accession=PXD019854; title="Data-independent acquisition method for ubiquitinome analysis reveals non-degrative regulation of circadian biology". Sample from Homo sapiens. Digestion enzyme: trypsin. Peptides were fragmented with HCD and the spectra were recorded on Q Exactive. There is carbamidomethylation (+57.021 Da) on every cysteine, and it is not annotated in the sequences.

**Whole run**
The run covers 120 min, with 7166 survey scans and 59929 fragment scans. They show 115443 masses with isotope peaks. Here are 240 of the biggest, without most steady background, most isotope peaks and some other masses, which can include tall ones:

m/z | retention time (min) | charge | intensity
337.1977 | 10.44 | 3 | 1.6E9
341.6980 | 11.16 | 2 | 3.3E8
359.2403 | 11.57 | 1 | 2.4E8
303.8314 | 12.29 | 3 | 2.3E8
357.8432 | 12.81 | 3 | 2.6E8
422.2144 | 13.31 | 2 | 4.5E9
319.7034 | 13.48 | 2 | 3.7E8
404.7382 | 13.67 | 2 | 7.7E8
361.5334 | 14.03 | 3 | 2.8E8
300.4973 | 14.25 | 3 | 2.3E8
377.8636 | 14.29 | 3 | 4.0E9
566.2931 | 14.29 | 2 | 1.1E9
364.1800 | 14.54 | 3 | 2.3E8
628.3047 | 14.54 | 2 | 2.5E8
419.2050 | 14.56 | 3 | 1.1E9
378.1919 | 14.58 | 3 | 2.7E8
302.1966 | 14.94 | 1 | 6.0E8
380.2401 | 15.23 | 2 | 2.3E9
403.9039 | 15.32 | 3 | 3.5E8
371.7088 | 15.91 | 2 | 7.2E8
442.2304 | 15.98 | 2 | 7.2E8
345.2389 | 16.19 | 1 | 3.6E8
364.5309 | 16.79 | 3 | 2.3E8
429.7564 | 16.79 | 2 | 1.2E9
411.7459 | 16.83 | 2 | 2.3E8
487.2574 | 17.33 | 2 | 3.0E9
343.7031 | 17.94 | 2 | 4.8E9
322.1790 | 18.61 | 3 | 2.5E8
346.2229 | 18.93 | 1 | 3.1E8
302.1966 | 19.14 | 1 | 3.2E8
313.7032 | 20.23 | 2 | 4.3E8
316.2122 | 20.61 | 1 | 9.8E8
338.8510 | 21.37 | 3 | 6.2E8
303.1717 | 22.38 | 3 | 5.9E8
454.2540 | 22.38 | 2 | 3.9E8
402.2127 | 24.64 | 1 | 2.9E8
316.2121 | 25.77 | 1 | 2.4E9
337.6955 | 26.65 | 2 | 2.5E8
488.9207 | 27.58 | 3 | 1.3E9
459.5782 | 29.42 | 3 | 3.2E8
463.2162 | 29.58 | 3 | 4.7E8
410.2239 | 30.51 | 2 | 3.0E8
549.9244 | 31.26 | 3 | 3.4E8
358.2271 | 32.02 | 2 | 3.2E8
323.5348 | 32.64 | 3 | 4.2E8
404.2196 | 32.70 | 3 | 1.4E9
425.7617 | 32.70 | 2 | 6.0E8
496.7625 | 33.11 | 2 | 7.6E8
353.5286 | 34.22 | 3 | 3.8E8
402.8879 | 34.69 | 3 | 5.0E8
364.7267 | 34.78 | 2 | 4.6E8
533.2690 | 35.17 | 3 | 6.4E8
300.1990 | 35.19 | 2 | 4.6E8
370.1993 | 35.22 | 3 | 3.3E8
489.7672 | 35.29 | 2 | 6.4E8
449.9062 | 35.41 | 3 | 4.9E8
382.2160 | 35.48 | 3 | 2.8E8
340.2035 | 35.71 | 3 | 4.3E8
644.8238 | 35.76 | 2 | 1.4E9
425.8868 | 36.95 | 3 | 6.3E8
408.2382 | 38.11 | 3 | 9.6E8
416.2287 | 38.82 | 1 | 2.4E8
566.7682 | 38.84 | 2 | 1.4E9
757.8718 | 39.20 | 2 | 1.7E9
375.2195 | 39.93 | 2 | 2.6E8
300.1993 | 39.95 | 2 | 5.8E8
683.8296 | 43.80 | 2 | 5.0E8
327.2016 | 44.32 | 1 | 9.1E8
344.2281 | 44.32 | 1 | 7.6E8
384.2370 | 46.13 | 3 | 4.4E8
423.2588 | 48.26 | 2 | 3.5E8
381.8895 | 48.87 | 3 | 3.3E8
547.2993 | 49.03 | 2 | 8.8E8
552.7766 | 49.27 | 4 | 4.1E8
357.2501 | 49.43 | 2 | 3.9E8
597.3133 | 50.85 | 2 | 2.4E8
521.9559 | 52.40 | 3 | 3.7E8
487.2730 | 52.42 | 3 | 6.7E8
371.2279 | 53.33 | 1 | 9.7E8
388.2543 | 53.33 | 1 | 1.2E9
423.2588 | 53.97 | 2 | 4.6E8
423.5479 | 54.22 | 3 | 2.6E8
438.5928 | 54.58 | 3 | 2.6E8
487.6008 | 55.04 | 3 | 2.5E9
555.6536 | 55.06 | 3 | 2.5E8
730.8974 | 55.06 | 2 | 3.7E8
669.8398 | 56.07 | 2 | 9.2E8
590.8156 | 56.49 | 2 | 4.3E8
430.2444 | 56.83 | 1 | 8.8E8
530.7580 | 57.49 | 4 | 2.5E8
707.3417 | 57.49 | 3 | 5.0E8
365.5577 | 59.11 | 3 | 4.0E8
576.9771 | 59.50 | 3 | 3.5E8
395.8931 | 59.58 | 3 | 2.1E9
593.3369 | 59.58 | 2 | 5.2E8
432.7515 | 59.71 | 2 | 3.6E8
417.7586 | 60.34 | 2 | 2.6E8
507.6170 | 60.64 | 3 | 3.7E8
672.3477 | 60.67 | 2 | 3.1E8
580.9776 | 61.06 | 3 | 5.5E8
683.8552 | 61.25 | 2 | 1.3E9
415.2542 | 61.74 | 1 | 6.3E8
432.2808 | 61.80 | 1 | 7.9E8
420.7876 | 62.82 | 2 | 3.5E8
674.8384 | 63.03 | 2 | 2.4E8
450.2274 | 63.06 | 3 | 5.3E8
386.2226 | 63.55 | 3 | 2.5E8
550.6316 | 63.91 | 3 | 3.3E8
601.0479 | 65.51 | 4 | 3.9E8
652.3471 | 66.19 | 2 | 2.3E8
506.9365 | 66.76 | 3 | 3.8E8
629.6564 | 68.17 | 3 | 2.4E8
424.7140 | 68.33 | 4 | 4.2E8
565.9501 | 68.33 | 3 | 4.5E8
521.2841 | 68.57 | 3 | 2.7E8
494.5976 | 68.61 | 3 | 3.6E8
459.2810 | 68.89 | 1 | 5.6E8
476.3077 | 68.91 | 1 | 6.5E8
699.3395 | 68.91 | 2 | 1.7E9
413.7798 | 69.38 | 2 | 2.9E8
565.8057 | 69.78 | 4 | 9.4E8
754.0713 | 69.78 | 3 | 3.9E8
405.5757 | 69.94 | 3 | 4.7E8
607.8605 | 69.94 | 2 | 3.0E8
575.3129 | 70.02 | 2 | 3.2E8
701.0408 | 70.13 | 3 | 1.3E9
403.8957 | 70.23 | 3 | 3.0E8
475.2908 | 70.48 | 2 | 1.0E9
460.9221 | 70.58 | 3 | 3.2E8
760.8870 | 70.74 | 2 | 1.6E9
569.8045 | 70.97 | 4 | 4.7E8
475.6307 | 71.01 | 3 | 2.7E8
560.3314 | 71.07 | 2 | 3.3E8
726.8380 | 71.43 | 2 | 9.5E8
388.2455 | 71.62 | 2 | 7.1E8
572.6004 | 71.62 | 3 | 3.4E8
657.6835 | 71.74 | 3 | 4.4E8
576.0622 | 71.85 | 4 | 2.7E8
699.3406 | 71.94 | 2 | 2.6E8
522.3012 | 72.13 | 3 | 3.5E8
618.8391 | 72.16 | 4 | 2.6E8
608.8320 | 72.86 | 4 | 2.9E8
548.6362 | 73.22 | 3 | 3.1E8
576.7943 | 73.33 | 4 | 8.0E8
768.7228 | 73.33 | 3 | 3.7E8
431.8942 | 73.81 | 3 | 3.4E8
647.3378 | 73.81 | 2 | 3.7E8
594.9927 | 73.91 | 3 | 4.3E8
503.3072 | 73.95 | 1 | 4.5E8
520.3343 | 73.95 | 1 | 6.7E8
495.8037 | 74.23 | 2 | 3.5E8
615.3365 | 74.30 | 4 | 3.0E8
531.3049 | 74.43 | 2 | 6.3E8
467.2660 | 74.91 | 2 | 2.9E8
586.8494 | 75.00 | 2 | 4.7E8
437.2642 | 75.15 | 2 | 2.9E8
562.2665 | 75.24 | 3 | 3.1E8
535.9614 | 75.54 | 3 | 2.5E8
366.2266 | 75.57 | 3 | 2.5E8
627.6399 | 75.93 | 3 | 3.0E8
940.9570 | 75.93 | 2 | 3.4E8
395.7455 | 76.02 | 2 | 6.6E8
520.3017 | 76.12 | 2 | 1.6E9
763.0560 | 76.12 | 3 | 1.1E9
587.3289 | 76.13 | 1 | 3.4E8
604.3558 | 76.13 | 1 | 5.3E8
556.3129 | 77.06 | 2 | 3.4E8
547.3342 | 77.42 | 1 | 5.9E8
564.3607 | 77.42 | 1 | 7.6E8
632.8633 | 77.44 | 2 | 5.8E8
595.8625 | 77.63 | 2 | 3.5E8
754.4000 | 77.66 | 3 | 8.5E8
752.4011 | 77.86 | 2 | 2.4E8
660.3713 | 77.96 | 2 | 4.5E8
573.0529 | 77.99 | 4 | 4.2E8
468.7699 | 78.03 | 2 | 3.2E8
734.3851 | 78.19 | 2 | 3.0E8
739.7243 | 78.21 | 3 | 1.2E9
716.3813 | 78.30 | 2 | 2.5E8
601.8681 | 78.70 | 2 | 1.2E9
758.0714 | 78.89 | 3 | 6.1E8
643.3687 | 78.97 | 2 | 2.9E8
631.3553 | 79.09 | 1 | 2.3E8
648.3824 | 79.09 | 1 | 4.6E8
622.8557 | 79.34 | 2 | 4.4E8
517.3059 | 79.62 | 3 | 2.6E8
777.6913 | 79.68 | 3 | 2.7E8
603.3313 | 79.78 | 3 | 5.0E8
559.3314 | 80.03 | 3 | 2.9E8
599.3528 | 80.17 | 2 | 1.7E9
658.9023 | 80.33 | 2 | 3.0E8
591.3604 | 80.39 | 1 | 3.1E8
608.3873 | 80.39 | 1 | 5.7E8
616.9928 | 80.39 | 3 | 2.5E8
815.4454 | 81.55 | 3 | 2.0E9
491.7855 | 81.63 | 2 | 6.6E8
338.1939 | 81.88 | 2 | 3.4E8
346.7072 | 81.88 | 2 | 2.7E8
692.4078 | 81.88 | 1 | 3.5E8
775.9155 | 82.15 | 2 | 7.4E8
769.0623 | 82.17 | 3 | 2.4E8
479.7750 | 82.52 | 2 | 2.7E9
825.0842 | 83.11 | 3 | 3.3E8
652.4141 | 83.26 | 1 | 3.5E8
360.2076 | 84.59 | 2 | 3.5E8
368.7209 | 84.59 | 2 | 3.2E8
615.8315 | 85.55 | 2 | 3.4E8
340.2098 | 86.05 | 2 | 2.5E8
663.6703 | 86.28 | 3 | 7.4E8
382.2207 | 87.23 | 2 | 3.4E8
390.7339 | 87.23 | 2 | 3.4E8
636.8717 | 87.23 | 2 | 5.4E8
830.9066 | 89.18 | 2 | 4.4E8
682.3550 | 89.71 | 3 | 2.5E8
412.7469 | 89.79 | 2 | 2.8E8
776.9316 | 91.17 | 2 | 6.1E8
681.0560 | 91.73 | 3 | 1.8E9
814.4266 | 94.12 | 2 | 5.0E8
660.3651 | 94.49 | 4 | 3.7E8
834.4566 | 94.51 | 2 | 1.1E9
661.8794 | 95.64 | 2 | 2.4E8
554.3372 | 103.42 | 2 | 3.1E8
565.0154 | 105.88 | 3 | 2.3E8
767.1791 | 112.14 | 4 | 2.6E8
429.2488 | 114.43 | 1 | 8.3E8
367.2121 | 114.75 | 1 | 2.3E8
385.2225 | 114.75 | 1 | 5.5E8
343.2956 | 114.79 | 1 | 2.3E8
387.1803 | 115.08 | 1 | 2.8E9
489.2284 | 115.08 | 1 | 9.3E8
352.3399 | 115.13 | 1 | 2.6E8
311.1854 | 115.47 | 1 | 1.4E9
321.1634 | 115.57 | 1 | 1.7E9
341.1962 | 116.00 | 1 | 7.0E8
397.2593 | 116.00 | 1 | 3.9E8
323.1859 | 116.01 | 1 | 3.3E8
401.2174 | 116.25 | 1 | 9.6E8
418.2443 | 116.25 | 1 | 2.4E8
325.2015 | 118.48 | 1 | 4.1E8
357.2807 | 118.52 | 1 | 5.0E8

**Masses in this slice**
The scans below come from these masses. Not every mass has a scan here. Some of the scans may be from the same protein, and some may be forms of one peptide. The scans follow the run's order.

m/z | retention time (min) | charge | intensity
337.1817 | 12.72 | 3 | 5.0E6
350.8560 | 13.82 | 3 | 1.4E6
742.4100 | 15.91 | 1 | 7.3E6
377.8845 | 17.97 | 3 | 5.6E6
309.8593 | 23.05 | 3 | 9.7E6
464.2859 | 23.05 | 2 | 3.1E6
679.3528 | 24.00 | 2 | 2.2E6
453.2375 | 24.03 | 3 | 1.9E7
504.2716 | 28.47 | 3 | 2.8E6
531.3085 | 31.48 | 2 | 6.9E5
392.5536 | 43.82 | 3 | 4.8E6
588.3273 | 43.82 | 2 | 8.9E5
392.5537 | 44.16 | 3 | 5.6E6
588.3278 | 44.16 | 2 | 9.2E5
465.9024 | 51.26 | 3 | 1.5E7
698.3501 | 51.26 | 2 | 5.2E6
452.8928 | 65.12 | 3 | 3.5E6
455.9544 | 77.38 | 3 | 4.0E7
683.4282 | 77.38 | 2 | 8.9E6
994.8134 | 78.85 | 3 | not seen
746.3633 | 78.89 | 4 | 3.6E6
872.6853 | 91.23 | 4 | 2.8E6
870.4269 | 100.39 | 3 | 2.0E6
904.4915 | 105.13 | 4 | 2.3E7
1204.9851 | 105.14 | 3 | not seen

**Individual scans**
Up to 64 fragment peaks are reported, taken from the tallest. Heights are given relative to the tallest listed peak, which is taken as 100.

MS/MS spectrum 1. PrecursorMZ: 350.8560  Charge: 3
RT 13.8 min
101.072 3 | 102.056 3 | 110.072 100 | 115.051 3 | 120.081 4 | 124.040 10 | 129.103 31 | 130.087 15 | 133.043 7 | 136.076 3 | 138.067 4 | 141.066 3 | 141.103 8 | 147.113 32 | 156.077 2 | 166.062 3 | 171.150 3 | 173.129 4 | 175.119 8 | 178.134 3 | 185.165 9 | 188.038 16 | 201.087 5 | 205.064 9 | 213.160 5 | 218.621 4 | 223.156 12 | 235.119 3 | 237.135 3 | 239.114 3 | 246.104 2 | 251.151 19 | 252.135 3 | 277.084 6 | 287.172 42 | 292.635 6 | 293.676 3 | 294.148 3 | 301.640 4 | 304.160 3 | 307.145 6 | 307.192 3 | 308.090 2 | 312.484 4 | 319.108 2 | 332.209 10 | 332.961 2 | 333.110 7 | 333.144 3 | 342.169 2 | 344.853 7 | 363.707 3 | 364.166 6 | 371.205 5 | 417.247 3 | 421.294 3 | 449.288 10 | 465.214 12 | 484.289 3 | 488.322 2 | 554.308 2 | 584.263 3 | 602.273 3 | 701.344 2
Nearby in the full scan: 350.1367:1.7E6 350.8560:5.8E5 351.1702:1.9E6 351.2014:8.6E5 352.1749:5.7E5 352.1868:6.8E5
Peak labels: y1 +K at 147.113; y2 +C at 307.145; y3 +G at 364.166; y4 +T at 465.214; y5 +H at 602.273; y5++ at 301.640; y6 +V at 701.344; b2 +HL at 251.151; b4 +VV at 449.288; b5++ +H at 293.676; y1-H2O at 129.103; y1-NH3 at 130.087; y5-H2O at 584.263; y5-H2O++ at 292.635; y6-H2O++ at 342.169; b3-H2O at 332.209; b7-H2O++ at 363.707; a2 at 223.156; a4 at 421.294; precursor-H2O+++ at 344.853; internal LV-CO at 185.165; internal LV at 213.160; internal VH at 237.135; internal HT at 239.114; internal TGC at 319.108; imm(H) at 110.072; imm(C(cam)) at 133.043
Proposed sequence: HLVVHTGCK
Conf.: 0.99
Alternative assignments: none

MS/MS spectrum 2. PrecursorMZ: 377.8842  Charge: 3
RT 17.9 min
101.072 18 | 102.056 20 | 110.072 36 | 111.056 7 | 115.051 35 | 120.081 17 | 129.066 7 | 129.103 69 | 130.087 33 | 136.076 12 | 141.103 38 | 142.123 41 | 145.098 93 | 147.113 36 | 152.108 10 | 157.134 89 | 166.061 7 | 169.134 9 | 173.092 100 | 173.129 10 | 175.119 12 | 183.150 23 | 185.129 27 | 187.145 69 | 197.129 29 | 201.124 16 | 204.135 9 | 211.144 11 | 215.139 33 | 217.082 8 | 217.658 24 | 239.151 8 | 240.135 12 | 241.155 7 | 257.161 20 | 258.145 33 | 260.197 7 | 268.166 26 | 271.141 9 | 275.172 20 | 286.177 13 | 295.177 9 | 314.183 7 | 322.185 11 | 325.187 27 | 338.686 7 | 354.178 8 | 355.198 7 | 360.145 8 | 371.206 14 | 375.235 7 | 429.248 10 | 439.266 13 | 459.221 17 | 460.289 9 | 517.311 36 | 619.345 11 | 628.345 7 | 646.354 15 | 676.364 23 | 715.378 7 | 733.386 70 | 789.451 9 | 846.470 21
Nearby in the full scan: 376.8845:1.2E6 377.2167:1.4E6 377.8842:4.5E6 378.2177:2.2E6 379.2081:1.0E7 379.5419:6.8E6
Peak labels: y1 +K at 147.113; y2 +Q at 275.172; y3 +K[+114.0429] at 517.311; y4 +E at 646.354; y5 +S at 733.386; y6 +L at 846.470; b2 +IT at 215.139; b3 +A at 286.177; y1-H2O at 129.103; y1-NH3 at 130.087; y2-H2O at 257.161; y2-NH3 at 258.145; y4-H2O at 628.345; y5-H2O at 715.378; b2-H2O at 197.129; b3-H2O at 268.166; a2 at 187.145; internal SEK[+114.0429] at 459.221; imm(Q) at 101.072; imm(E) at 102.056
Proposed sequence: ITALSEK[+114.0429]QK
Conf.: 0.99
Alternative assignments: none

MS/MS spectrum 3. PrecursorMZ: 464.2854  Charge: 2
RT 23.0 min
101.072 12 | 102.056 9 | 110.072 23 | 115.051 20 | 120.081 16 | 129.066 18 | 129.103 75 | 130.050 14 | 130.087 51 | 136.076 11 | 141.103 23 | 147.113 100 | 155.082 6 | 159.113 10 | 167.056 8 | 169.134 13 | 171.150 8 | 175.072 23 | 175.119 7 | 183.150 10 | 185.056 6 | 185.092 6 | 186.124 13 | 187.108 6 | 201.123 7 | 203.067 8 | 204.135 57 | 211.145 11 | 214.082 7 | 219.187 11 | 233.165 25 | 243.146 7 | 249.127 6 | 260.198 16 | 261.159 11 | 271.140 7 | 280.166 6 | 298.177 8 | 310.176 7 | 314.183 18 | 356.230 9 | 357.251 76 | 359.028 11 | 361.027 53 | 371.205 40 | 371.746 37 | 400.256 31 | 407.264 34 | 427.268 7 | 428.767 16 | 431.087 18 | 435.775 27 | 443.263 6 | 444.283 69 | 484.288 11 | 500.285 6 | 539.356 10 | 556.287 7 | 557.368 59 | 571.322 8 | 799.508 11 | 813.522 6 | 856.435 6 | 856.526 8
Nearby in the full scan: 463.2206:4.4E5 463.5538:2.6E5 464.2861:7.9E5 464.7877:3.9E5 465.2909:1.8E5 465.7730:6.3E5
Peak labels: y1 +K at 147.113; y2 +L at 260.198; y3 +P at 357.251; y4 +S at 444.283; y5 +L at 557.368; y6 +K[+114.0429] at 799.508; y6++ at 400.256; y7 +G at 856.526; y7++ at 428.767; b2 +AG at 129.066; b3 +K[+114.0429] at 371.205; b4 +L at 484.288; b5 +S at 571.322; y1-H2O at 129.103; y1-NH3 at 130.087; y5-H2O at 539.356; a2 at 101.072; internal PL-CO at 183.150; internal SP at 185.092; internal LS at 201.123; internal PL at 211.145; internal LSP-H2O at 280.166; internal LSP at 298.177; internal K[+114.0429]L at 356.230; internal K[+114.0429]LS at 443.263; internal GK[+114.0429]LS at 500.285
Proposed sequence: AGK[+114.0429]LSPLK
Conf.: 0.99
Alternative assignments: none

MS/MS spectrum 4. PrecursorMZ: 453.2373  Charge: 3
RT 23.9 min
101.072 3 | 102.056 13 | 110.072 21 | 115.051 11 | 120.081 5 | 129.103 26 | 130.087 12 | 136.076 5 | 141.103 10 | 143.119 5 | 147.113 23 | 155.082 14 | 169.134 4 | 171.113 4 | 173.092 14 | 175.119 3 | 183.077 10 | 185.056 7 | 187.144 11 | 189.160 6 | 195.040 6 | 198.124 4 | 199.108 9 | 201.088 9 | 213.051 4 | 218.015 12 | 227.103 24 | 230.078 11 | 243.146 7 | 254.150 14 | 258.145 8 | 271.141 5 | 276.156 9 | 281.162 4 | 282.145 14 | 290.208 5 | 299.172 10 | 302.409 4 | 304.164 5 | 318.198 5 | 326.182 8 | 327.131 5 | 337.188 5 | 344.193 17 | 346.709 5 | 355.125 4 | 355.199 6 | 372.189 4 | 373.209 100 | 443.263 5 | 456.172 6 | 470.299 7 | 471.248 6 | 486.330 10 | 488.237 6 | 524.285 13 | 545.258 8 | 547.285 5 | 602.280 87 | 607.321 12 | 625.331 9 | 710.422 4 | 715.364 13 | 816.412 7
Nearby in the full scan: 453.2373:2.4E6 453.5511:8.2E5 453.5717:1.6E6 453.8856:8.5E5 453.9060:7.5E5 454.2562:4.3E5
Peak labels: y1 +K at 147.113; y2 +E at 276.156; y3 +P at 373.209; y4 +D at 488.237; y5 +G at 545.258; y6 +G at 602.280; y7 +L at 715.364; y8 +T at 816.412; b2 +EA at 201.088; y1-H2O at 129.103; y1-NH3 at 130.087; y2-H2O at 258.145; y3-H2O at 355.199; b2-H2O at 183.077; b3-H2O at 282.145; b4-H2O at 524.285; b5-H2O at 625.331; a1 at 102.056; a2 at 173.092; internal GG at 115.051; internal AV-CO at 143.119; internal AV at 171.113; internal PE-CO at 199.108; internal PE at 227.103; internal GGD at 230.078; internal K[+114.0429]T-H2O at 326.182; internal GGDP at 327.131; internal K[+114.0429]T at 344.193; internal VK[+114.0429]T at 443.263
Proposed sequence: EAVK[+114.0429]TLGGDPEK
Conf.: 0.99
Alternative assignments: none

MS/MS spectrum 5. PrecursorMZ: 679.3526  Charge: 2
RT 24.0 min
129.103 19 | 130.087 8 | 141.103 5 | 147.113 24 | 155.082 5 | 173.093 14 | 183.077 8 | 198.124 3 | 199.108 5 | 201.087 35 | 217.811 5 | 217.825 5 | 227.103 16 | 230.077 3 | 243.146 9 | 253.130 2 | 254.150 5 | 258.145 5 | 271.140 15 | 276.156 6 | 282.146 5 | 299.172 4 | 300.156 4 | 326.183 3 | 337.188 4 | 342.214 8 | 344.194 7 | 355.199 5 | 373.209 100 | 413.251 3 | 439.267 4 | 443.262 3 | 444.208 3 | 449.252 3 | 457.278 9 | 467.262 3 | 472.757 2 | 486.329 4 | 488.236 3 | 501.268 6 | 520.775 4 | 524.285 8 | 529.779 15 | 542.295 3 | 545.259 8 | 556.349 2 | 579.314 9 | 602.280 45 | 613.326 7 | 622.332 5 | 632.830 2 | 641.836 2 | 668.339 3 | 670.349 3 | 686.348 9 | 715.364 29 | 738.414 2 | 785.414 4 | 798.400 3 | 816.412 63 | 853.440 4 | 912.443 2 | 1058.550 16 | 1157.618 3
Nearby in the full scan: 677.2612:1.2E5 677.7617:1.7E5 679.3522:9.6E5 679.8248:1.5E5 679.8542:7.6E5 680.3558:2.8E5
Same neutral mass as scan 4, in a different charge state and at about the same time. Shared peaks include that scan's y1, y2, y3, y4, y5, y6, y7 and y8.
Peak labels: y1 +K at 147.113; y2 +E at 276.156; y3 +P at 373.209; y4 +D at 488.236; y5 +G at 545.259; y6 +G at 602.280; y7 +L at 715.364; y8 +T at 816.412; y9 +K[+114.0429] at 1058.550; y9++ at 529.779; y10 +V at 1157.618; y10++ at 579.314; b2 +EA at 201.087; b3 +V at 300.156; b4 +K[+114.0429] at 542.295; y1-H2O at 129.103; y1-NH3 at 130.087; y2-H2O at 258.145; y3-H2O at 355.199; y8-H2O at 798.400; y9-H2O++ at 520.775; b2-H2O at 183.077; b3-H2O at 282.146; b4-H2O at 524.285; b6-H2O at 738.414; b8-NH3 at 853.440; a2 at 173.093; precursor-H2O++ at 670.349; internal PE-CO at 199.108; internal PE at 227.103; internal GGD at 230.077; internal K[+114.0429]T-H2O at 326.183; internal VK[+114.0429] at 342.214; internal K[+114.0429]T at 344.194; internal AVK[+114.0429] at 413.251; internal K[+114.0429]TL-H2O at 439.267; internal VK[+114.0429]T at 443.262; internal K[+114.0429]TL at 457.278; internal VK[+114.0429]TL at 556.349
Proposed sequence: EAVK[+114.0429]TLGGDPEK
Conf.: 0.99
Alternative assignments: none

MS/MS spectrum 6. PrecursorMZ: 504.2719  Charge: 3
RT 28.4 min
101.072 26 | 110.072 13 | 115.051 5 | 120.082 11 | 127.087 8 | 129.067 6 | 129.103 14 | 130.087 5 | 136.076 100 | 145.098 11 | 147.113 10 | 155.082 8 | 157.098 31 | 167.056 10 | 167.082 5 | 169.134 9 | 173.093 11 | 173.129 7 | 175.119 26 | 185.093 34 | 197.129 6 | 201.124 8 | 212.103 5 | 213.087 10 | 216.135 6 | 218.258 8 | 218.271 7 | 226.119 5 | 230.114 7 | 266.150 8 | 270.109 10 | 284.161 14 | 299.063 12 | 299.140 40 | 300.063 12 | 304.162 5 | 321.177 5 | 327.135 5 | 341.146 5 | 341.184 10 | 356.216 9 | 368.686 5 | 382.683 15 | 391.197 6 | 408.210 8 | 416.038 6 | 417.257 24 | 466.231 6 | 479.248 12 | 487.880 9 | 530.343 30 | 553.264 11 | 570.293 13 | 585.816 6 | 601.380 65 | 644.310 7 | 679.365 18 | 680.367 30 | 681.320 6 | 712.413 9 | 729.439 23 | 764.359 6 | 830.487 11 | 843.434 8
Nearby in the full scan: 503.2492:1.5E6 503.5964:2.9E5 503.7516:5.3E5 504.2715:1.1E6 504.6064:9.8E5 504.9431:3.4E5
Peak labels: y1 +R at 175.119; y2 +K[+114.0429] at 417.257; y3 +I at 530.343; y4 +A at 601.380; y5 +Q at 729.439; y6 +T at 830.487; y9++ +PDQ at 585.816; b2 +SP at 185.093; b3 +V at 284.161; b4 +G at 341.184; b6 +PD at 553.264; b7 +Q at 681.320; y5-NH3 at 712.413; b2-H2O at 167.082; b3-H2O at 266.150; b8-H2O at 764.359; a2 at 157.098; internal GPD at 270.109; internal PDQ at 341.146; internal PVGPD at 466.231; imm(Q) at 101.072
Proposed sequence: SPVGPDQTQAIK[+114.0429]R
Conf.: 0.99
Alternative assignments: none
Apparently also in the isolation window: YYSIASSSK, 2+, precursor 503.25. Ions: y1 at 147.113; y3 at 321.177; b2 at 327.135; y4 at 408.210; y5 at 479.248; y7 at 679.365

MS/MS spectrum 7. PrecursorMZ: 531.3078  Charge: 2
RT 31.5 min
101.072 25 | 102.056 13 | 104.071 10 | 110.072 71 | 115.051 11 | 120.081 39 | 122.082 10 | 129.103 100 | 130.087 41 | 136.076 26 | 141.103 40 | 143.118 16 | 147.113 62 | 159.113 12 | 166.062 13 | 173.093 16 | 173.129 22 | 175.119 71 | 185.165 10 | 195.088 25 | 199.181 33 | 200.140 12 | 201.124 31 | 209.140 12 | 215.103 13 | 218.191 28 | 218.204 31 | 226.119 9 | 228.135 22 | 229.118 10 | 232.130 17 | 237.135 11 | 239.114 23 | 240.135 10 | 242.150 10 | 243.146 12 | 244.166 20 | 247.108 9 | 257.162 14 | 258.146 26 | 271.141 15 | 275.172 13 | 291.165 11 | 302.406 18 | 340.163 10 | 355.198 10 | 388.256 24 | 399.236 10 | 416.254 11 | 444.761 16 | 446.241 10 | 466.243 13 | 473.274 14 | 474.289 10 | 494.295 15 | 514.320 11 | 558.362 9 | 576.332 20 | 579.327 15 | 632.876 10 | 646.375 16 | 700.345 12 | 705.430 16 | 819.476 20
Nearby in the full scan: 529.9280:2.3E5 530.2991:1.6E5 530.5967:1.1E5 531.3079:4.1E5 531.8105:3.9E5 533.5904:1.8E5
Peak labels: y1 +K at 147.113; y2 +Q at 275.172; y3 +L at 388.256; y4++ +V at 244.166; y5 +A at 558.362; y6 +F at 705.430; y7 +N at 819.476; y1-H2O at 129.103; y1-NH3 at 130.087; y2-H2O at 257.162; y2-NH3 at 258.146; b2-NH3 at 340.163; imm(Q) at 101.072; imm(F) at 120.081
Proposed sequence: K[+114.0429]NFAVLQK
Conf.: 0.99
Alternative assignments: none

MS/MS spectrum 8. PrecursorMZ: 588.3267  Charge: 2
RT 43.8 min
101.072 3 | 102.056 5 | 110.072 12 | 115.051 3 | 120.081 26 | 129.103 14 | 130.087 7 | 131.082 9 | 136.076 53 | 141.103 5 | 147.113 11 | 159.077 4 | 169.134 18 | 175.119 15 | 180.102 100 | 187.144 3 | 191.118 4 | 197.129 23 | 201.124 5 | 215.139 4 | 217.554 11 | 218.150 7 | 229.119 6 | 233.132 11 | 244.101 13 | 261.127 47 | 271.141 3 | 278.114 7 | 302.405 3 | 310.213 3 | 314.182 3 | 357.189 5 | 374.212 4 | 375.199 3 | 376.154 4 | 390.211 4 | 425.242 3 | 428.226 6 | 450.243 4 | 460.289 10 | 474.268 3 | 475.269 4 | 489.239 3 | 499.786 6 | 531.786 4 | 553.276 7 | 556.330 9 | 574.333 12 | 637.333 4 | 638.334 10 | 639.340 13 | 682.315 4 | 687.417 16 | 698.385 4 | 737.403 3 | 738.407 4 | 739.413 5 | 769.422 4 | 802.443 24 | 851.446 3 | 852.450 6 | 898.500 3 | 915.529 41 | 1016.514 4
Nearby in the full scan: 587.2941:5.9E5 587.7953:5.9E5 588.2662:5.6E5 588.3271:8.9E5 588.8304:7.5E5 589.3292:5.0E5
Peak labels: y1 +K at 147.113; y2 +A at 218.150; y3 +K[+114.0429] at 460.289; y4 +N at 574.333; y5 +L at 687.417; y6 +D at 802.443; y7 +L at 915.529; y8++ +M[+15.9949] at 531.786; b2 +LM[+15.9949] at 261.127; b3 +L at 374.212; b4 +D at 489.239; y1-H2O at 129.103; y1-NH3 at 130.087; y2-NH3 at 201.124; y7-NH3 at 898.500; y8-CH4SO++ at 499.786; b2-CH4SO at 197.129; b3-CH4SO at 310.213; b4-CH4SO at 425.242; a2 at 233.132; precursor-CH4SO++ at 556.330; internal M[+15.9949]LD at 376.154; internal NK[+114.0429]A at 428.226
Proposed sequence: LM[+15.9949]LDLNK[+114.0429]AK
Conf.: 0.99
Alternative assignments: none

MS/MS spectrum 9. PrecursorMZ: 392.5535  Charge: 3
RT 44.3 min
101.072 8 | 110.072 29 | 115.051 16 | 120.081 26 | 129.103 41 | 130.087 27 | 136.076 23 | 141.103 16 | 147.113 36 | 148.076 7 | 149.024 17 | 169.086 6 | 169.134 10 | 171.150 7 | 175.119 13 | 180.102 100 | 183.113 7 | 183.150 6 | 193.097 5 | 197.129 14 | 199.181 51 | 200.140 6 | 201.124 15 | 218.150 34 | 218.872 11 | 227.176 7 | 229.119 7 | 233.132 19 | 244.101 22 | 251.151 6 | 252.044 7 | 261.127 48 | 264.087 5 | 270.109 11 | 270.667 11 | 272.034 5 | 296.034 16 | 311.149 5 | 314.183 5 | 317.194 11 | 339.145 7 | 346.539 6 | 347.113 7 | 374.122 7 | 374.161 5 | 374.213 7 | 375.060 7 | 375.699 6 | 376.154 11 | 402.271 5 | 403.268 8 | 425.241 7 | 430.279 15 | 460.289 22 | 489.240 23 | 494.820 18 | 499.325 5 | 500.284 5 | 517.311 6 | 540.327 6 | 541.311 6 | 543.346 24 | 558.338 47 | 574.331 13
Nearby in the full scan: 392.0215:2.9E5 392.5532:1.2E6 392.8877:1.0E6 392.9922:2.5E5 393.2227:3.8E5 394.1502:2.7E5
Same neutral mass as scan 8, in a different charge state and at about the same time. The peaks in common include that scan's b2, b3, b4, y1, y2, y3 and y4.
Peak labels: y1 +K at 147.113; y2 +A at 218.150; y3 +K[+114.0429] at 460.289; y4 +N at 574.331; b2 +LM[+15.9949] at 261.127; b3 +L at 374.213; b4 +D at 489.240; y1-H2O at 129.103; y1-NH3 at 130.087; y2-H2O at 200.140; y2-NH3 at 201.124; b2-CH4SO at 197.129; b4-CH4SO at 425.241; a2 at 233.132; internal M[+15.9949]LD at 376.154; internal LNK[+114.0429]A at 541.311
Proposed sequence: LM[+15.9949]LDLNK[+114.0429]AK
Conf.: 0.99
Alternative assignments: none

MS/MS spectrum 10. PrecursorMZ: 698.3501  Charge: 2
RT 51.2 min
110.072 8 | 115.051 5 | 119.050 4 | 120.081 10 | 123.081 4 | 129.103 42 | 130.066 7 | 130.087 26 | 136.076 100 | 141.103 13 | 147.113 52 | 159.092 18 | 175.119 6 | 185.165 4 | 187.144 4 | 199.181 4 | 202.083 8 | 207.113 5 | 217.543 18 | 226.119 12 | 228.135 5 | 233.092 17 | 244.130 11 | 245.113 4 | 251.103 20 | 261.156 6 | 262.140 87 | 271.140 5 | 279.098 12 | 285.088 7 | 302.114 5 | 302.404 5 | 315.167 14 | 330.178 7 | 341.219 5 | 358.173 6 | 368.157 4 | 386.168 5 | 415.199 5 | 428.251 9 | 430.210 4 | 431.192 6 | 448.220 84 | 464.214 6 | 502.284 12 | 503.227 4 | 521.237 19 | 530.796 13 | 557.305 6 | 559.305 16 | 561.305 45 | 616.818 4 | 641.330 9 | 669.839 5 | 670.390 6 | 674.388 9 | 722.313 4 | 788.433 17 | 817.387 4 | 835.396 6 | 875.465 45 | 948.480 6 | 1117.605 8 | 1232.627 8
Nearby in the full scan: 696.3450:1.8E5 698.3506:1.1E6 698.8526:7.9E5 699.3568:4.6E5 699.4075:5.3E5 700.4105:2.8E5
Peak labels: y1 +K at 147.113; y2 +D at 262.140; y3 +W at 448.220; y4 +L at 561.305; y5 +I at 674.388; y6 +N at 788.433; y7 +S at 875.465; y8 +K[+114.0429] at 1117.605; y8++ at 559.305; y9 +D at 1232.627; y9++ at 616.818; b2 +YD at 279.098; b3 +K[+114.0429] at 521.237; b5 +SN at 722.313; b6 +I at 835.396; b7 +L at 948.480; y1-H2O at 129.103; y1-NH3 at 130.087; y2-H2O at 244.130; y2-NH3 at 245.113; y3-H2O at 430.210; y3-NH3 at 431.192; b3-H2O at 503.227; b6-H2O at 817.387; a2 at 251.103; internal SN at 202.083; internal NI at 228.135; internal WD at 302.114; internal SNI at 315.167; internal K[+114.0429]S at 330.178; internal NIL at 341.219; internal DK[+114.0429] at 358.173; internal LWD at 415.199; internal SNIL at 428.251; internal K[+114.0429]SNI at 557.305; imm(Y) at 136.076; imm(W) at 159.092
Proposed sequence: YDK[+114.0429]SNILWDK
Conf.: 0.99
Alternative assignments: none

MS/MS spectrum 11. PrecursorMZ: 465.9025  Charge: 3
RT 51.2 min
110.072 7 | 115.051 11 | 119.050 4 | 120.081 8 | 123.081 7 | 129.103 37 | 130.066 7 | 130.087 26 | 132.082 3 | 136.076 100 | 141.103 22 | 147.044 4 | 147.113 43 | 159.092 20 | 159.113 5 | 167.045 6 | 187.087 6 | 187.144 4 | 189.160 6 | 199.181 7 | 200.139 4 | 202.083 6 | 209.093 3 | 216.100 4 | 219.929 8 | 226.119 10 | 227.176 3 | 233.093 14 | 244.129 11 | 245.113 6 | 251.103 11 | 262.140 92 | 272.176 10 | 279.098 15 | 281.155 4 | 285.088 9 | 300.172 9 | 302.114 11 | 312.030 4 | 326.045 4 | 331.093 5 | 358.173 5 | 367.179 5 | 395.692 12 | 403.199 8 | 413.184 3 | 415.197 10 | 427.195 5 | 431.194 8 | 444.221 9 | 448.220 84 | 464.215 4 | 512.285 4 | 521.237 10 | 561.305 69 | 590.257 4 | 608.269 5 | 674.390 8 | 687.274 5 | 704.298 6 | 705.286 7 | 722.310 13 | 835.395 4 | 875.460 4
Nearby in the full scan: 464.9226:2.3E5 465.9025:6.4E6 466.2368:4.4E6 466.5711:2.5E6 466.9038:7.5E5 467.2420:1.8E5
The same neutral mass as scan 10, at another charge and at about the same time. Recurring here: that scan's b5, b6, y1, y2, y3, y4, y5 and y7.
Peak labels: y1 +K at 147.113; y2 +D at 262.140; y3 +W at 448.220; y4 +L at 561.305; y4++ at 281.155; y5 +I at 674.390; y7 +SN at 875.460; b2 +YD at 279.098; b3 +K[+114.0429] at 521.237; b4 +S at 608.269; b5 +N at 722.310; b6 +I at 835.395; y1-H2O at 129.103; y1-NH3 at 130.087; y2-H2O at 244.129; y2-NH3 at 245.113; y3-NH3 at 431.194; y3-NH3++ at 216.100; b4-H2O at 590.257; b5-H2O at 704.298; b5-NH3 at 705.286; a2 at 251.103; internal IL-CO at 199.181; internal SN at 202.083; internal IL at 227.176; internal LW-CO at 272.176; internal LW at 300.172; internal WD at 302.114; internal DK[+114.0429] at 358.173; internal LWD at 415.197; internal K[+114.0429]SN at 444.221; imm(Y) at 136.076; imm(W) at 159.092
Proposed sequence: YDK[+114.0429]SNILWDK
Conf.: 0.99
Alternative assignments: none

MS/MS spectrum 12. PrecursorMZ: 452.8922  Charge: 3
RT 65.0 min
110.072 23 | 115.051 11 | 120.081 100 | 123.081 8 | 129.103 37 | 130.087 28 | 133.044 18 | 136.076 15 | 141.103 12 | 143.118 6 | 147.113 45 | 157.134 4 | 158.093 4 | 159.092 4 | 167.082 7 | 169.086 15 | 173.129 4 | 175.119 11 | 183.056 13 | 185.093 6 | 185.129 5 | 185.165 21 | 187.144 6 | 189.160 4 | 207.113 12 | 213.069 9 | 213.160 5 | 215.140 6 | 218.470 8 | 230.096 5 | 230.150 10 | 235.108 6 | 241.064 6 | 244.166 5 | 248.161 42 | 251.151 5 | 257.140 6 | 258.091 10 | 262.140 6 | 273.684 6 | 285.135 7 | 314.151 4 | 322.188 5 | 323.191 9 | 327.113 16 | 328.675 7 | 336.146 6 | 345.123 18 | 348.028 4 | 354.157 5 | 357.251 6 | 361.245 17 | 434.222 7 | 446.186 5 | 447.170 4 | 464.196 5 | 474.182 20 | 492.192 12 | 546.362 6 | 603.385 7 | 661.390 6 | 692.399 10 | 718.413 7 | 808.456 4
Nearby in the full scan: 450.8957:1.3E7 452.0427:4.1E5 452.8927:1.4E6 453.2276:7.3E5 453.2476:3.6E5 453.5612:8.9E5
Peak labels: y1 +K at 147.113; y2 +T at 248.161; y3 +L at 361.245; y4 +K[+114.0429] at 603.385; y5 +D at 718.413; b2 +CP at 258.091; b3 +S at 345.123; b4 +F at 492.192; y1-H2O at 129.103; y1-NH3 at 130.087; y2-H2O at 230.150; b3-H2O at 327.113; b4-H2O at 474.182; a1 at 133.044; a2 at 230.096; a4 at 464.196; internal PS-H2O at 167.082; internal PS at 185.093; internal LT-CO at 187.144; internal SF-CO at 207.113; internal LT at 215.140; internal SF at 235.108; imm(F) at 120.081
Proposed sequence: CPSFFDK[+114.0429]LTK
Conf.: 0.99
Alternative assignments: none

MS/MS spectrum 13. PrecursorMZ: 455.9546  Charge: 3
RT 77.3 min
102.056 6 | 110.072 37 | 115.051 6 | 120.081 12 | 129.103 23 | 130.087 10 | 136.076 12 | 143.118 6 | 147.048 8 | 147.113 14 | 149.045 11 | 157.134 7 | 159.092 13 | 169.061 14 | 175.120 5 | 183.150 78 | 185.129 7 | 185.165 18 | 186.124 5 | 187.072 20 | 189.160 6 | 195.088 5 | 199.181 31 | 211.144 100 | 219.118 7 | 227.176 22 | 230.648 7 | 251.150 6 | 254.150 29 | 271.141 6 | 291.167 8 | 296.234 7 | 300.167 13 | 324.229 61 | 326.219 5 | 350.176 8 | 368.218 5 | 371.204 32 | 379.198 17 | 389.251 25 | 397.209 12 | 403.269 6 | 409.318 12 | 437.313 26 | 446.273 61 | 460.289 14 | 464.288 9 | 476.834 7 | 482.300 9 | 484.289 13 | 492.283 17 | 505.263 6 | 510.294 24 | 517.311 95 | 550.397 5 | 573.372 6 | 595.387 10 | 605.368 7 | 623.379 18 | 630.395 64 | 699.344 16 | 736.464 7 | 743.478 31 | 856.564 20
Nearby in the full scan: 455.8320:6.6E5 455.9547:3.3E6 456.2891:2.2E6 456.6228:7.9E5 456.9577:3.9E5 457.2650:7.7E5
Peak labels: y1 +K at 147.113; y2 +K[+114.0429] at 389.251; y3 +G at 446.273; y4 +A at 517.311; y5 +L at 630.395; y6 +I at 743.478; y7 +I at 856.564; b2 +EG at 187.072; b4 +IP at 397.209; b5 +L at 510.294; b6 +I at 623.379; b7 +I at 736.464; y1-H2O at 129.103; y1-NH3 at 130.087; b2-H2O at 169.061; b4-H2O at 379.198; b5-H2O at 492.283; b6-H2O at 605.368; a1 at 102.056; a5 at 482.300; a6 at 595.387; internal IPL at 324.229; internal AGK[+114.0429] at 371.204; internal IPLI at 437.313; internal LAGK[+114.0429] at 484.289; internal PLIIL at 550.397
Proposed sequence: EGIPLIILAGK[+114.0429]K
Conf.: 0.99
Alternative assignments: none

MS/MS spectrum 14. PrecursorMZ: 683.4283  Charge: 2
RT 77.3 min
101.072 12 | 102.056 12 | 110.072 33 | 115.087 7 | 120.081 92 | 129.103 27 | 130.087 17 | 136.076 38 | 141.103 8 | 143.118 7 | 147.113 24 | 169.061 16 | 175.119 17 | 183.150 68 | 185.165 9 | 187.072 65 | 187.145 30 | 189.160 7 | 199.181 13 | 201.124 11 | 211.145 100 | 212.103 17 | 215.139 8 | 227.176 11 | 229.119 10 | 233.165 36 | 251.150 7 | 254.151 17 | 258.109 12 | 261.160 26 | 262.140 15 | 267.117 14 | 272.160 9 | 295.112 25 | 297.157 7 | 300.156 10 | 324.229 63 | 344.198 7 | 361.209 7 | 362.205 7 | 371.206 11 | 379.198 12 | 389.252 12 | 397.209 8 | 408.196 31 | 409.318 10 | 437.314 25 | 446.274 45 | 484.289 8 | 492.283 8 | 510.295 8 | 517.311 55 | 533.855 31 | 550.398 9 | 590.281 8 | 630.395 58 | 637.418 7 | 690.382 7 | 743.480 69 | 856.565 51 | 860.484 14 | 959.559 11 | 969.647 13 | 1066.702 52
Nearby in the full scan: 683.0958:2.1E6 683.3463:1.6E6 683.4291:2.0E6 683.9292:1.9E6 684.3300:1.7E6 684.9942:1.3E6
Same neutral mass as scan 13, in a different charge state and at about the same time. Recurring here: that scan's b5, y1, y2, y3, y4, y5, y6 and y7.
Peak labels: y1 +K at 147.113; y2 +K[+114.0429] at 389.252; y3 +G at 446.274; y4 +A at 517.311; y5 +L at 630.395; y6 +I at 743.480; y7 +I at 856.565; y8 +L at 969.647; y9 +P at 1066.702; y9++ at 533.855; b2 +EG at 187.072; b3 +I at 300.156; b4 +P at 397.209; b5 +L at 510.295; y1-H2O at 129.103; y1-NH3 at 130.087; b2-H2O at 169.061; b4-H2O at 379.198; b5-H2O at 492.283; a1 at 102.056; a3 at 272.160; internal IPL at 324.229; internal AGK[+114.0429] at 371.206; internal IPLI at 437.314; internal LAGK[+114.0429] at 484.289; internal PLIIL at 550.398
Proposed sequence: EGIPLIILAGK[+114.0429]K
Conf.: 0.99
Alternative assignments: none

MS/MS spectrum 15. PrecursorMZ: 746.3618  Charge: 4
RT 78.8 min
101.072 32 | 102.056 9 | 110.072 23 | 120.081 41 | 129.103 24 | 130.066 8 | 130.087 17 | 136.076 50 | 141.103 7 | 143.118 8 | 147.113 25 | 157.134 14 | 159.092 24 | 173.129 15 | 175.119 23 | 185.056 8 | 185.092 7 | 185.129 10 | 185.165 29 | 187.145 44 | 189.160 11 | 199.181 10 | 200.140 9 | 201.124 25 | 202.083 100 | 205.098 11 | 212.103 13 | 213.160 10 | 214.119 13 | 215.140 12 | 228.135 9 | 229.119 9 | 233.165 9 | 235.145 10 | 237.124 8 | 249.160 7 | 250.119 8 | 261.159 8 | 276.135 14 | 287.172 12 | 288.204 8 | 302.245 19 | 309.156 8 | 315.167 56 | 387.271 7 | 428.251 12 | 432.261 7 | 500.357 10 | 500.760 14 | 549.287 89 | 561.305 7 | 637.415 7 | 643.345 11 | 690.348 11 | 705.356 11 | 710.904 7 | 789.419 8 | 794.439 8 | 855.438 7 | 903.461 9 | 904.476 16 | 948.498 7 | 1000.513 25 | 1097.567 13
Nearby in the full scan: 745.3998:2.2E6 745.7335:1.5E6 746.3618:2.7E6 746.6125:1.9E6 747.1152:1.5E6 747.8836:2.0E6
Peak labels: y1 +K at 147.113; y3 +WV at 432.261; y4 +E at 561.305; y5 +E at 690.348; y6 +V at 789.419; y7 +N at 903.461; y8 +P at 1000.513; y8++ at 500.760; y9 +P at 1097.567; y9++ at 549.287; b2 +SN at 202.083; b3 +I at 315.167; b4 +L at 428.251; y1-H2O at 129.103; y1-NH3 at 130.087; b2-NH3 at 185.056; a3 at 287.172; internal NI-CO at 200.140; internal VE-CO at 201.124; internal PN at 212.103; internal NV at 214.119; internal NI at 228.135; internal VE at 229.119; internal PPN at 309.156; imm(Q) at 101.072; imm(E) at 102.056; imm(H) at 110.072; imm(Y) at 136.076; imm(W) at 159.092
Proposed sequence: SNILWDK[+114.0429]EHIYDEQPPNVEEWVK
Conf.: 0.99
Alternative assignments: none

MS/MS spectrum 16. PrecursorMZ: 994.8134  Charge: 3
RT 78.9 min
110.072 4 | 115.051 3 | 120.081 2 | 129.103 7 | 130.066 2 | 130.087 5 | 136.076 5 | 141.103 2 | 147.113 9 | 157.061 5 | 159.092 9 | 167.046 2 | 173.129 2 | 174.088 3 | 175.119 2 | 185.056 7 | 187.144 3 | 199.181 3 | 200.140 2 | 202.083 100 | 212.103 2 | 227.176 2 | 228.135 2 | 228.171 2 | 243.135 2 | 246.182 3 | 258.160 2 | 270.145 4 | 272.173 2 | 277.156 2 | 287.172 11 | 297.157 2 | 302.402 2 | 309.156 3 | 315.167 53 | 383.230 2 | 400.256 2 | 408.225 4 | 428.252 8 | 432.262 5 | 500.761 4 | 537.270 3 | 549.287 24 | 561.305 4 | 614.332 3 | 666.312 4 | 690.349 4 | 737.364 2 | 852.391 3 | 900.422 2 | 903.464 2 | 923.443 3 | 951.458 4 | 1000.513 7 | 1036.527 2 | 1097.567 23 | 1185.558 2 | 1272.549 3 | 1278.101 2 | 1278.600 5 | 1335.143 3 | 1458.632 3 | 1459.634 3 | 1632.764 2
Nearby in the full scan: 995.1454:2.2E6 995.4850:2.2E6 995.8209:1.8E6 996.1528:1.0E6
Same neutral mass as scan 15, in a different charge state and at about the same time. Recurring here: that scan's y3, y4, y5, y7, y8, y8++, y9 and y9++.
Peak labels: y1 +K at 147.113; y2 +V at 246.182; y3 +W at 432.262; y4 +E at 561.305; y5 +E at 690.349; y7 +NV at 903.464; y8 +P at 1000.513; y8++ at 500.761; y9 +P at 1097.567; y9++ at 549.287; y13 at 1632.764; y19++ at 1278.101; b2 +SN at 202.083; b3 +I at 315.167; b4 +L at 428.252; b5 +W at 614.332; y1-H2O at 129.103; y1-NH3 at 130.087; y2-H2O at 228.171; b2-NH3 at 185.056; b3-H2O at 297.157; a2 at 174.088; a3 at 287.172; a4 at 400.256; internal IL-CO at 199.181; internal NI-CO at 200.140; internal PN at 212.103; internal IL at 227.176; internal NI at 228.135; internal IY at 277.156; internal PPN at 309.156; internal PPNV at 408.225; internal PPNVE at 537.270; internal PPNVEE at 666.312; imm(H) at 110.072; imm(Y) at 136.076; imm(W) at 159.092; y19++ iso1 at 1278.600
Proposed sequence: SNILWDK[+114.0429]EHIYDEQPPNVEEWVK
Conf.: 0.99
Alternative assignments: none

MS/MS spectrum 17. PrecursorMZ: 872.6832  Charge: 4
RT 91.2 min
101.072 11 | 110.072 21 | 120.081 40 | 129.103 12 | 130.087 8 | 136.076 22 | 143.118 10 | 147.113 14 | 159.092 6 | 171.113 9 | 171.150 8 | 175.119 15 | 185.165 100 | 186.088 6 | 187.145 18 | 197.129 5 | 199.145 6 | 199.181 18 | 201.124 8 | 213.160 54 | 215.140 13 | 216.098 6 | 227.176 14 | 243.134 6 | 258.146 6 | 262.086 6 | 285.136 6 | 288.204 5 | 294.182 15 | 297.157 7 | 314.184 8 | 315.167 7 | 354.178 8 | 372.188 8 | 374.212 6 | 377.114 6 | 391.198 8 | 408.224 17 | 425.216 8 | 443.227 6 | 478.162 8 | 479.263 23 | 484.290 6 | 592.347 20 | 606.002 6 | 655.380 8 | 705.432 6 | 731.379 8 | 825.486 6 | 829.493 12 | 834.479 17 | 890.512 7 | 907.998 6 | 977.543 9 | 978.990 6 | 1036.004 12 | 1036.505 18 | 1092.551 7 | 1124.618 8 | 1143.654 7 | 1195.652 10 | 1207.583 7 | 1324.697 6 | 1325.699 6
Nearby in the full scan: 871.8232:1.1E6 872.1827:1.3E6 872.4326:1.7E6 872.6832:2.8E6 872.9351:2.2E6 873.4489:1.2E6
Peak labels: y1 +K at 147.113; y2 +F at 294.182; y3 +N at 408.224; y4 +A at 479.263; y5 +L at 592.347; y6 +I at 705.432; y8 +GQ at 890.512; y9 +S at 977.543; y10 +F at 1124.618; y11 +A at 1195.652; y12 +E at 1324.697; y13++ +H at 731.379; y18++ at 1036.004; y19++ +I at 1092.551; b2 +VL at 213.160; b5 +EK[+114.0429]A at 655.380; b7 +GL at 825.486; y1-H2O at 129.103; y1-NH3 at 130.087; y3-NH3 at 391.198; a2 at 185.165; internal GL-CO at 143.118; internal GL at 171.113; internal GQ at 186.088; internal LT-CO at 187.145; internal LT-H2O at 197.129; internal IL-CO at 199.181; internal LT at 215.140; internal IL at 227.176; internal LE at 243.134; internal M[+15.9949]N at 262.086; internal FH at 285.136; internal K[+114.0429]A at 314.184; internal EK[+114.0429]-H2O at 354.178; internal EK[+114.0429] at 372.188; internal M[+15.9949]ND at 377.114; internal EK[+114.0429]A-H2O at 425.216; internal EK[+114.0429]A at 443.227; internal TM[+15.9949]ND at 478.162; internal K[+114.0429]AGL at 484.290; imm(Q) at 101.072; imm(H) at 110.072; imm(F) at 120.081; y18++ iso1 at 1036.505; y12 iso1 at 1325.699
Proposed sequence: VLEK[+114.0429]AGLTM[+15.9949]NDIDAFEFHEAFSGQILANFK selected as M+2
Conf.: 0.80
Alternative assignments: VLEK[+114.0429]AGLTM[+15.9949]N[+0.9840]DIDAFEFHEAFSGQILANFK selected as M+1, 0.20
Deamidation and a 13C precursor both add about 1 Da.

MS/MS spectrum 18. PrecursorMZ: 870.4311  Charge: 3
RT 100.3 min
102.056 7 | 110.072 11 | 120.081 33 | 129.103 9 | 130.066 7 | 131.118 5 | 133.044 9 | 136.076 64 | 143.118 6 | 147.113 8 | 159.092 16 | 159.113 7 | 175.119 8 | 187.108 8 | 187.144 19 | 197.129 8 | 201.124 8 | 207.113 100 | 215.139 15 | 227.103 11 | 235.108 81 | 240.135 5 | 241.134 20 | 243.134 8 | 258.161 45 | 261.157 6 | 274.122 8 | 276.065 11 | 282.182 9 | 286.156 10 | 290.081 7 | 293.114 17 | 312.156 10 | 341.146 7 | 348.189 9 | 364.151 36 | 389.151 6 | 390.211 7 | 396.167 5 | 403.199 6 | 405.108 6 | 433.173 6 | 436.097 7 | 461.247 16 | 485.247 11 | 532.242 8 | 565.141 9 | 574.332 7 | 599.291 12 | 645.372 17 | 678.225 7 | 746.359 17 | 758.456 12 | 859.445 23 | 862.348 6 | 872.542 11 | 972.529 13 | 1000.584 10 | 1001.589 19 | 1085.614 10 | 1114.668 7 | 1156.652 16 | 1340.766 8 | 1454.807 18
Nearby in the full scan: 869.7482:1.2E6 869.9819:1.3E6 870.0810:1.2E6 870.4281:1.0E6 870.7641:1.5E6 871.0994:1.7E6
Peak labels: y1 +K at 147.113; y2 +N at 261.157; y3 +S at 348.189; y4 +H at 485.247; y5 +N at 599.291; y6 +F at 746.359; y7 +I at 859.445; y8 +I at 972.529; y9 +L at 1085.614; y10 +A at 1156.652; b2 +AY at 235.108; b3 +E at 364.151; y1-H2O at 129.103; a2 at 207.113; internal SV-CO at 159.113; internal SV at 187.108; internal LS at 201.124; internal EL-CO at 215.139; internal EL at 243.134; internal LC at 274.122; internal CD at 276.065; internal CE at 290.081; internal YE at 293.114; internal LCD at 389.151; internal DCE at 405.108; internal CDC at 436.097; internal CDCE at 565.141; imm(E) at 102.056; imm(H) at 110.072; imm(F) at 120.081; imm(C(cam)) at 133.044; imm(Y) at 136.076
Proposed sequence: AYELSVLCDCEIALIIFNHSNK
Conf.: 0.99
Alternative assignments: none
Apparently also in the isolation window: WVGGPEIELIAIATGGR, 2+, precursor 869.98. Ions: y1 at 175.119; b2 at 286.156; y4 at 390.211; y5 at 461.247; y6 at 574.332; y7 at 645.372; y8 at 758.456; y10 at 1000.584

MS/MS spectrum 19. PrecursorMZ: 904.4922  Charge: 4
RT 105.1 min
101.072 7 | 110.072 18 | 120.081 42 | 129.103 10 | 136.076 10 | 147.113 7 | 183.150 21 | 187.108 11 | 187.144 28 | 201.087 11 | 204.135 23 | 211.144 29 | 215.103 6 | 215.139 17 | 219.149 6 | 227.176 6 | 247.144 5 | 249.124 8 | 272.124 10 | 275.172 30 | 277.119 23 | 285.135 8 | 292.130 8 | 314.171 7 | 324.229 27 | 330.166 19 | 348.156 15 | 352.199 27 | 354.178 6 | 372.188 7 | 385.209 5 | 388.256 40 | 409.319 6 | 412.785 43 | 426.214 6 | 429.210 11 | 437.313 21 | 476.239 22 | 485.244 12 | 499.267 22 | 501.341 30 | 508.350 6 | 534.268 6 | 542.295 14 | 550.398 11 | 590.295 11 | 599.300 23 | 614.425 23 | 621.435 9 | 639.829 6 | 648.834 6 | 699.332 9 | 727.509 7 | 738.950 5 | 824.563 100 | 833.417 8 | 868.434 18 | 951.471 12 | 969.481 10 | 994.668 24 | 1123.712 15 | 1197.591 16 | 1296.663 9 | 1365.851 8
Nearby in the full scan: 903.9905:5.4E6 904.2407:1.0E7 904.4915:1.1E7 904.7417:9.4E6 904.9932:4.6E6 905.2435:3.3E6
Peak labels: y1 +K at 147.113; y2 +G at 204.135; y3 +A at 275.172; y4 +L at 388.256; y5 +I at 501.341; y6 +I at 614.425; y7 +L at 727.509; y8 +P at 824.563; y8++ at 412.785; y10 +GI at 994.668; y11 +E at 1123.712; y12 +K[+114.0429] at 1365.851; b2 +TI at 215.139; b3 +H at 352.199; b4 +F at 499.267; b8 at 868.434; b9 +T at 969.481; b9++ at 485.244; b11 +LD at 1197.591; b11++ at 599.300; b12 +V at 1296.663; b12++ at 648.834; y1-H2O at 129.103; y2-NH3 at 187.108; y13-NH3++ at 738.950; b9-H2O at 951.471; b9-H2O++ at 476.239; b11-H2O++ at 590.295; b12-H2O++ at 639.829; a2 at 187.144; internal IP-CO at 183.150; internal EA at 201.087; internal IP at 211.144; internal DV at 215.103; internal VF-CO at 219.149; internal LI at 227.176; internal VF at 247.144; internal FE-CO at 249.124; internal EAA at 272.124; internal FE at 277.119; internal HF at 285.135; internal YQ at 292.130; internal AEL at 314.171; internal IPL at 324.229; internal TLD at 330.166; internal FEA at 348.156; internal K[+114.0429]E-H2O at 354.178; internal K[+114.0429]E at 372.188; internal AAEL at 385.209; internal K[+114.0429]EG at 429.210; internal IPLI at 437.313; internal YQK[+114.0429] at 534.268; internal K[+114.0429]EGI at 542.295; internal PLIIL at 550.398; internal PLIILA at 621.435; imm(Q) at 101.072; imm(H) at 110.072; imm(F) at 120.081; imm(Y) at 136.076
Proposed sequence: TIHFPSGQTLDVFEAAELYQK[+114.0429]EGIPLIILAGK selected as M+2
Conf.: 0.99
Alternative assignments: none

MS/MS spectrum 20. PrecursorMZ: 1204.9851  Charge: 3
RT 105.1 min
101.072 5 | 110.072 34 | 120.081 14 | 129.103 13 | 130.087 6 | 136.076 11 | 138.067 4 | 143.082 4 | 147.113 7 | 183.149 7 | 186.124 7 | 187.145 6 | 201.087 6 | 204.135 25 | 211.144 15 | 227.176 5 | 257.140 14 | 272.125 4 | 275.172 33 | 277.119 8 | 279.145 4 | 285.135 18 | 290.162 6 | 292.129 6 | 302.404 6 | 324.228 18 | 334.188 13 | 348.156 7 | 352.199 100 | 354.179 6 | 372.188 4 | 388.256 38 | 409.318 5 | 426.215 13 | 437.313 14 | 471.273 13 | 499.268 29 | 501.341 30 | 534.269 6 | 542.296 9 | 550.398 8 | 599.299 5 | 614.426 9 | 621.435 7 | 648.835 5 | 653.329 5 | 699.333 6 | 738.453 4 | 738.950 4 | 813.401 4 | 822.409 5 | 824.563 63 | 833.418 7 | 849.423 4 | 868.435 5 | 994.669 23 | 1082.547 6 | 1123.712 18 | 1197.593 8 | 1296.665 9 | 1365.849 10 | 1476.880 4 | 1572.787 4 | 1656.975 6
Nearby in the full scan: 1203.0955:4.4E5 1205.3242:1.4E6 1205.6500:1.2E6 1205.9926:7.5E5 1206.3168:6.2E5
Peak labels: y1 +K at 147.113; y2 +G at 204.135; y3 +A at 275.172; y4 +L at 388.256; y5 +I at 501.341; y6 +I at 614.426; y8 +PL at 824.563; y10 +GI at 994.669; y11 +E at 1123.712; y12 +K[+114.0429] at 1365.849; y14 +YQ at 1656.975; b3 +TIH at 352.199; b4 +F at 499.268; b8 at 868.435; b11 +TLD at 1197.593; b11++ at 599.299; b12 +V at 1296.665; b12++ at 648.835; b14 +FE at 1572.787; b15++ +A at 822.409; y1-H2O at 129.103; y1-NH3 at 130.087; y2-H2O at 186.124; y13-NH3 at 1476.880; y13-H2O++ at 738.453; y13-NH3++ at 738.950; b3-H2O at 334.188; b15-H2O++ at 813.401; b16-NH3++ at 849.423; a2 at 187.145; a4 at 471.273; internal AA at 143.082; internal IP-CO at 183.149; internal EA at 201.087; internal IP at 211.144; internal LI at 227.176; internal HF-CO at 257.140; internal EAA at 272.125; internal FE at 277.119; internal HF at 285.135; internal YQ at 292.129; internal IPL at 324.228; internal FEA at 348.156; internal K[+114.0429]E-H2O at 354.179; internal K[+114.0429]E at 372.188; internal IPLI at 437.313; internal YQK[+114.0429] at 534.269; internal K[+114.0429]EGI at 542.296; internal PLIIL at 550.398; internal PLIILA at 621.435; imm(Q) at 101.072; imm(H) at 110.072; imm(F) at 120.081; imm(Y) at 136.076
Proposed sequence: TIHFPSGQTLDVFEAAELYQK[+114.0429]EGIPLIILAGK
Conf.: 0.99
Alternative assignments: none

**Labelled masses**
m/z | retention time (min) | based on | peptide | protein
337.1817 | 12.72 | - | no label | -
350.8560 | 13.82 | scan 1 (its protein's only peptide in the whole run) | HLVVHTGCK | PLAGL1 (rests on one peptide)
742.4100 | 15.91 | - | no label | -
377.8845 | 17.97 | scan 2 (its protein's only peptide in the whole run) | ITALSEK[+114.0429]QK | PHF21A (rests on one peptide)
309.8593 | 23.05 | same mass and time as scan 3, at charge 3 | AGK[+114.0429]LSPLK | IREB2 (or a close relative)
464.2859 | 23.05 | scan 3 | AGK[+114.0429]LSPLK | IREB2 (or a close relative)
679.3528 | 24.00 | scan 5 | EAVK[+114.0429]TLGGDPEK | IREB2
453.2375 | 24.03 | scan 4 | EAVK[+114.0429]TLGGDPEK | IREB2
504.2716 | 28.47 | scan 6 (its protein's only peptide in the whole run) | SPVGPDQTQAIK[+114.0429]R | PLCXD2 (rests on one peptide)
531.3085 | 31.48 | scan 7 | K[+114.0429]NFAVLQK | CLUH
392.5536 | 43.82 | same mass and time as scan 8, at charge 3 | LM[+15.9949]LDLNK[+114.0429]AK | HADHB
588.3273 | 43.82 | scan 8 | LM[+15.9949]LDLNK[+114.0429]AK | HADHB
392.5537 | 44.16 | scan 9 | LM[+15.9949]LDLNK[+114.0429]AK | HADHB
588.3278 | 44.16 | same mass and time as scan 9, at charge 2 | LM[+15.9949]LDLNK[+114.0429]AK | HADHB
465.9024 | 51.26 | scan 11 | YDK[+114.0429]SNILWDK | OCLN
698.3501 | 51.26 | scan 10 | YDK[+114.0429]SNILWDK | OCLN
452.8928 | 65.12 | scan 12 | CPSFFDK[+114.0429]LTK | IREB2
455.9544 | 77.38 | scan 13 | EGIPLIILAGK[+114.0429]K | IREB2
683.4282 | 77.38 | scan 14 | EGIPLIILAGK[+114.0429]K | IREB2
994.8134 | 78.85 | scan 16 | SNILWDK[+114.0429]EHIYDEQPPNVEEWVK | OCLN
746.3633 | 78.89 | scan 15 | SNILWDK[+114.0429]EHIYDEQPPNVEEWVK | OCLN
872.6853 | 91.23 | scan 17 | VLEK[+114.0429]AGLTM[+15.9949]NDIDAFEFHEAFSGQILANFK selected as M+2 (uncertain) | HADHB
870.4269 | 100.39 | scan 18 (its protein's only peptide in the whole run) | AYELSVLCDCEIALIIFNHSNK | MEF2D (rests on one peptide)
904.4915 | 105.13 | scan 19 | TIHFPSGQTLDVFEAAELYQK[+114.0429]EGIPLIILAGK selected as M+2 | IREB2
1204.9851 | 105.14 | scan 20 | TIHFPSGQTLDVFEAAELYQK[+114.0429]EGIPLIILAGK | IREB2

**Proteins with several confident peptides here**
- Scans 3, 4, 5, 12, 13, 14, 19 and 20: 5 peptides of Iron-responsive element-binding protein 2 (IREB2, P48200). These scans cover residues 104-115, 153-160, 720-729 and 816-848 of its 963 residues. 1 of the peptides could also come from a close relative.
- Scans 8, 9 and 17: 2 peptides of Trifunctional enzyme subunit beta, mitochondrial (HADHB, P55084). These scans cover residues 182-190 and 362-391 of its 474 residues.
- Scans 10, 11, 15 and 16: 2 peptides of Occludin (OCLN, Q16625). These scans cover residues 274-299 of its 522 residues.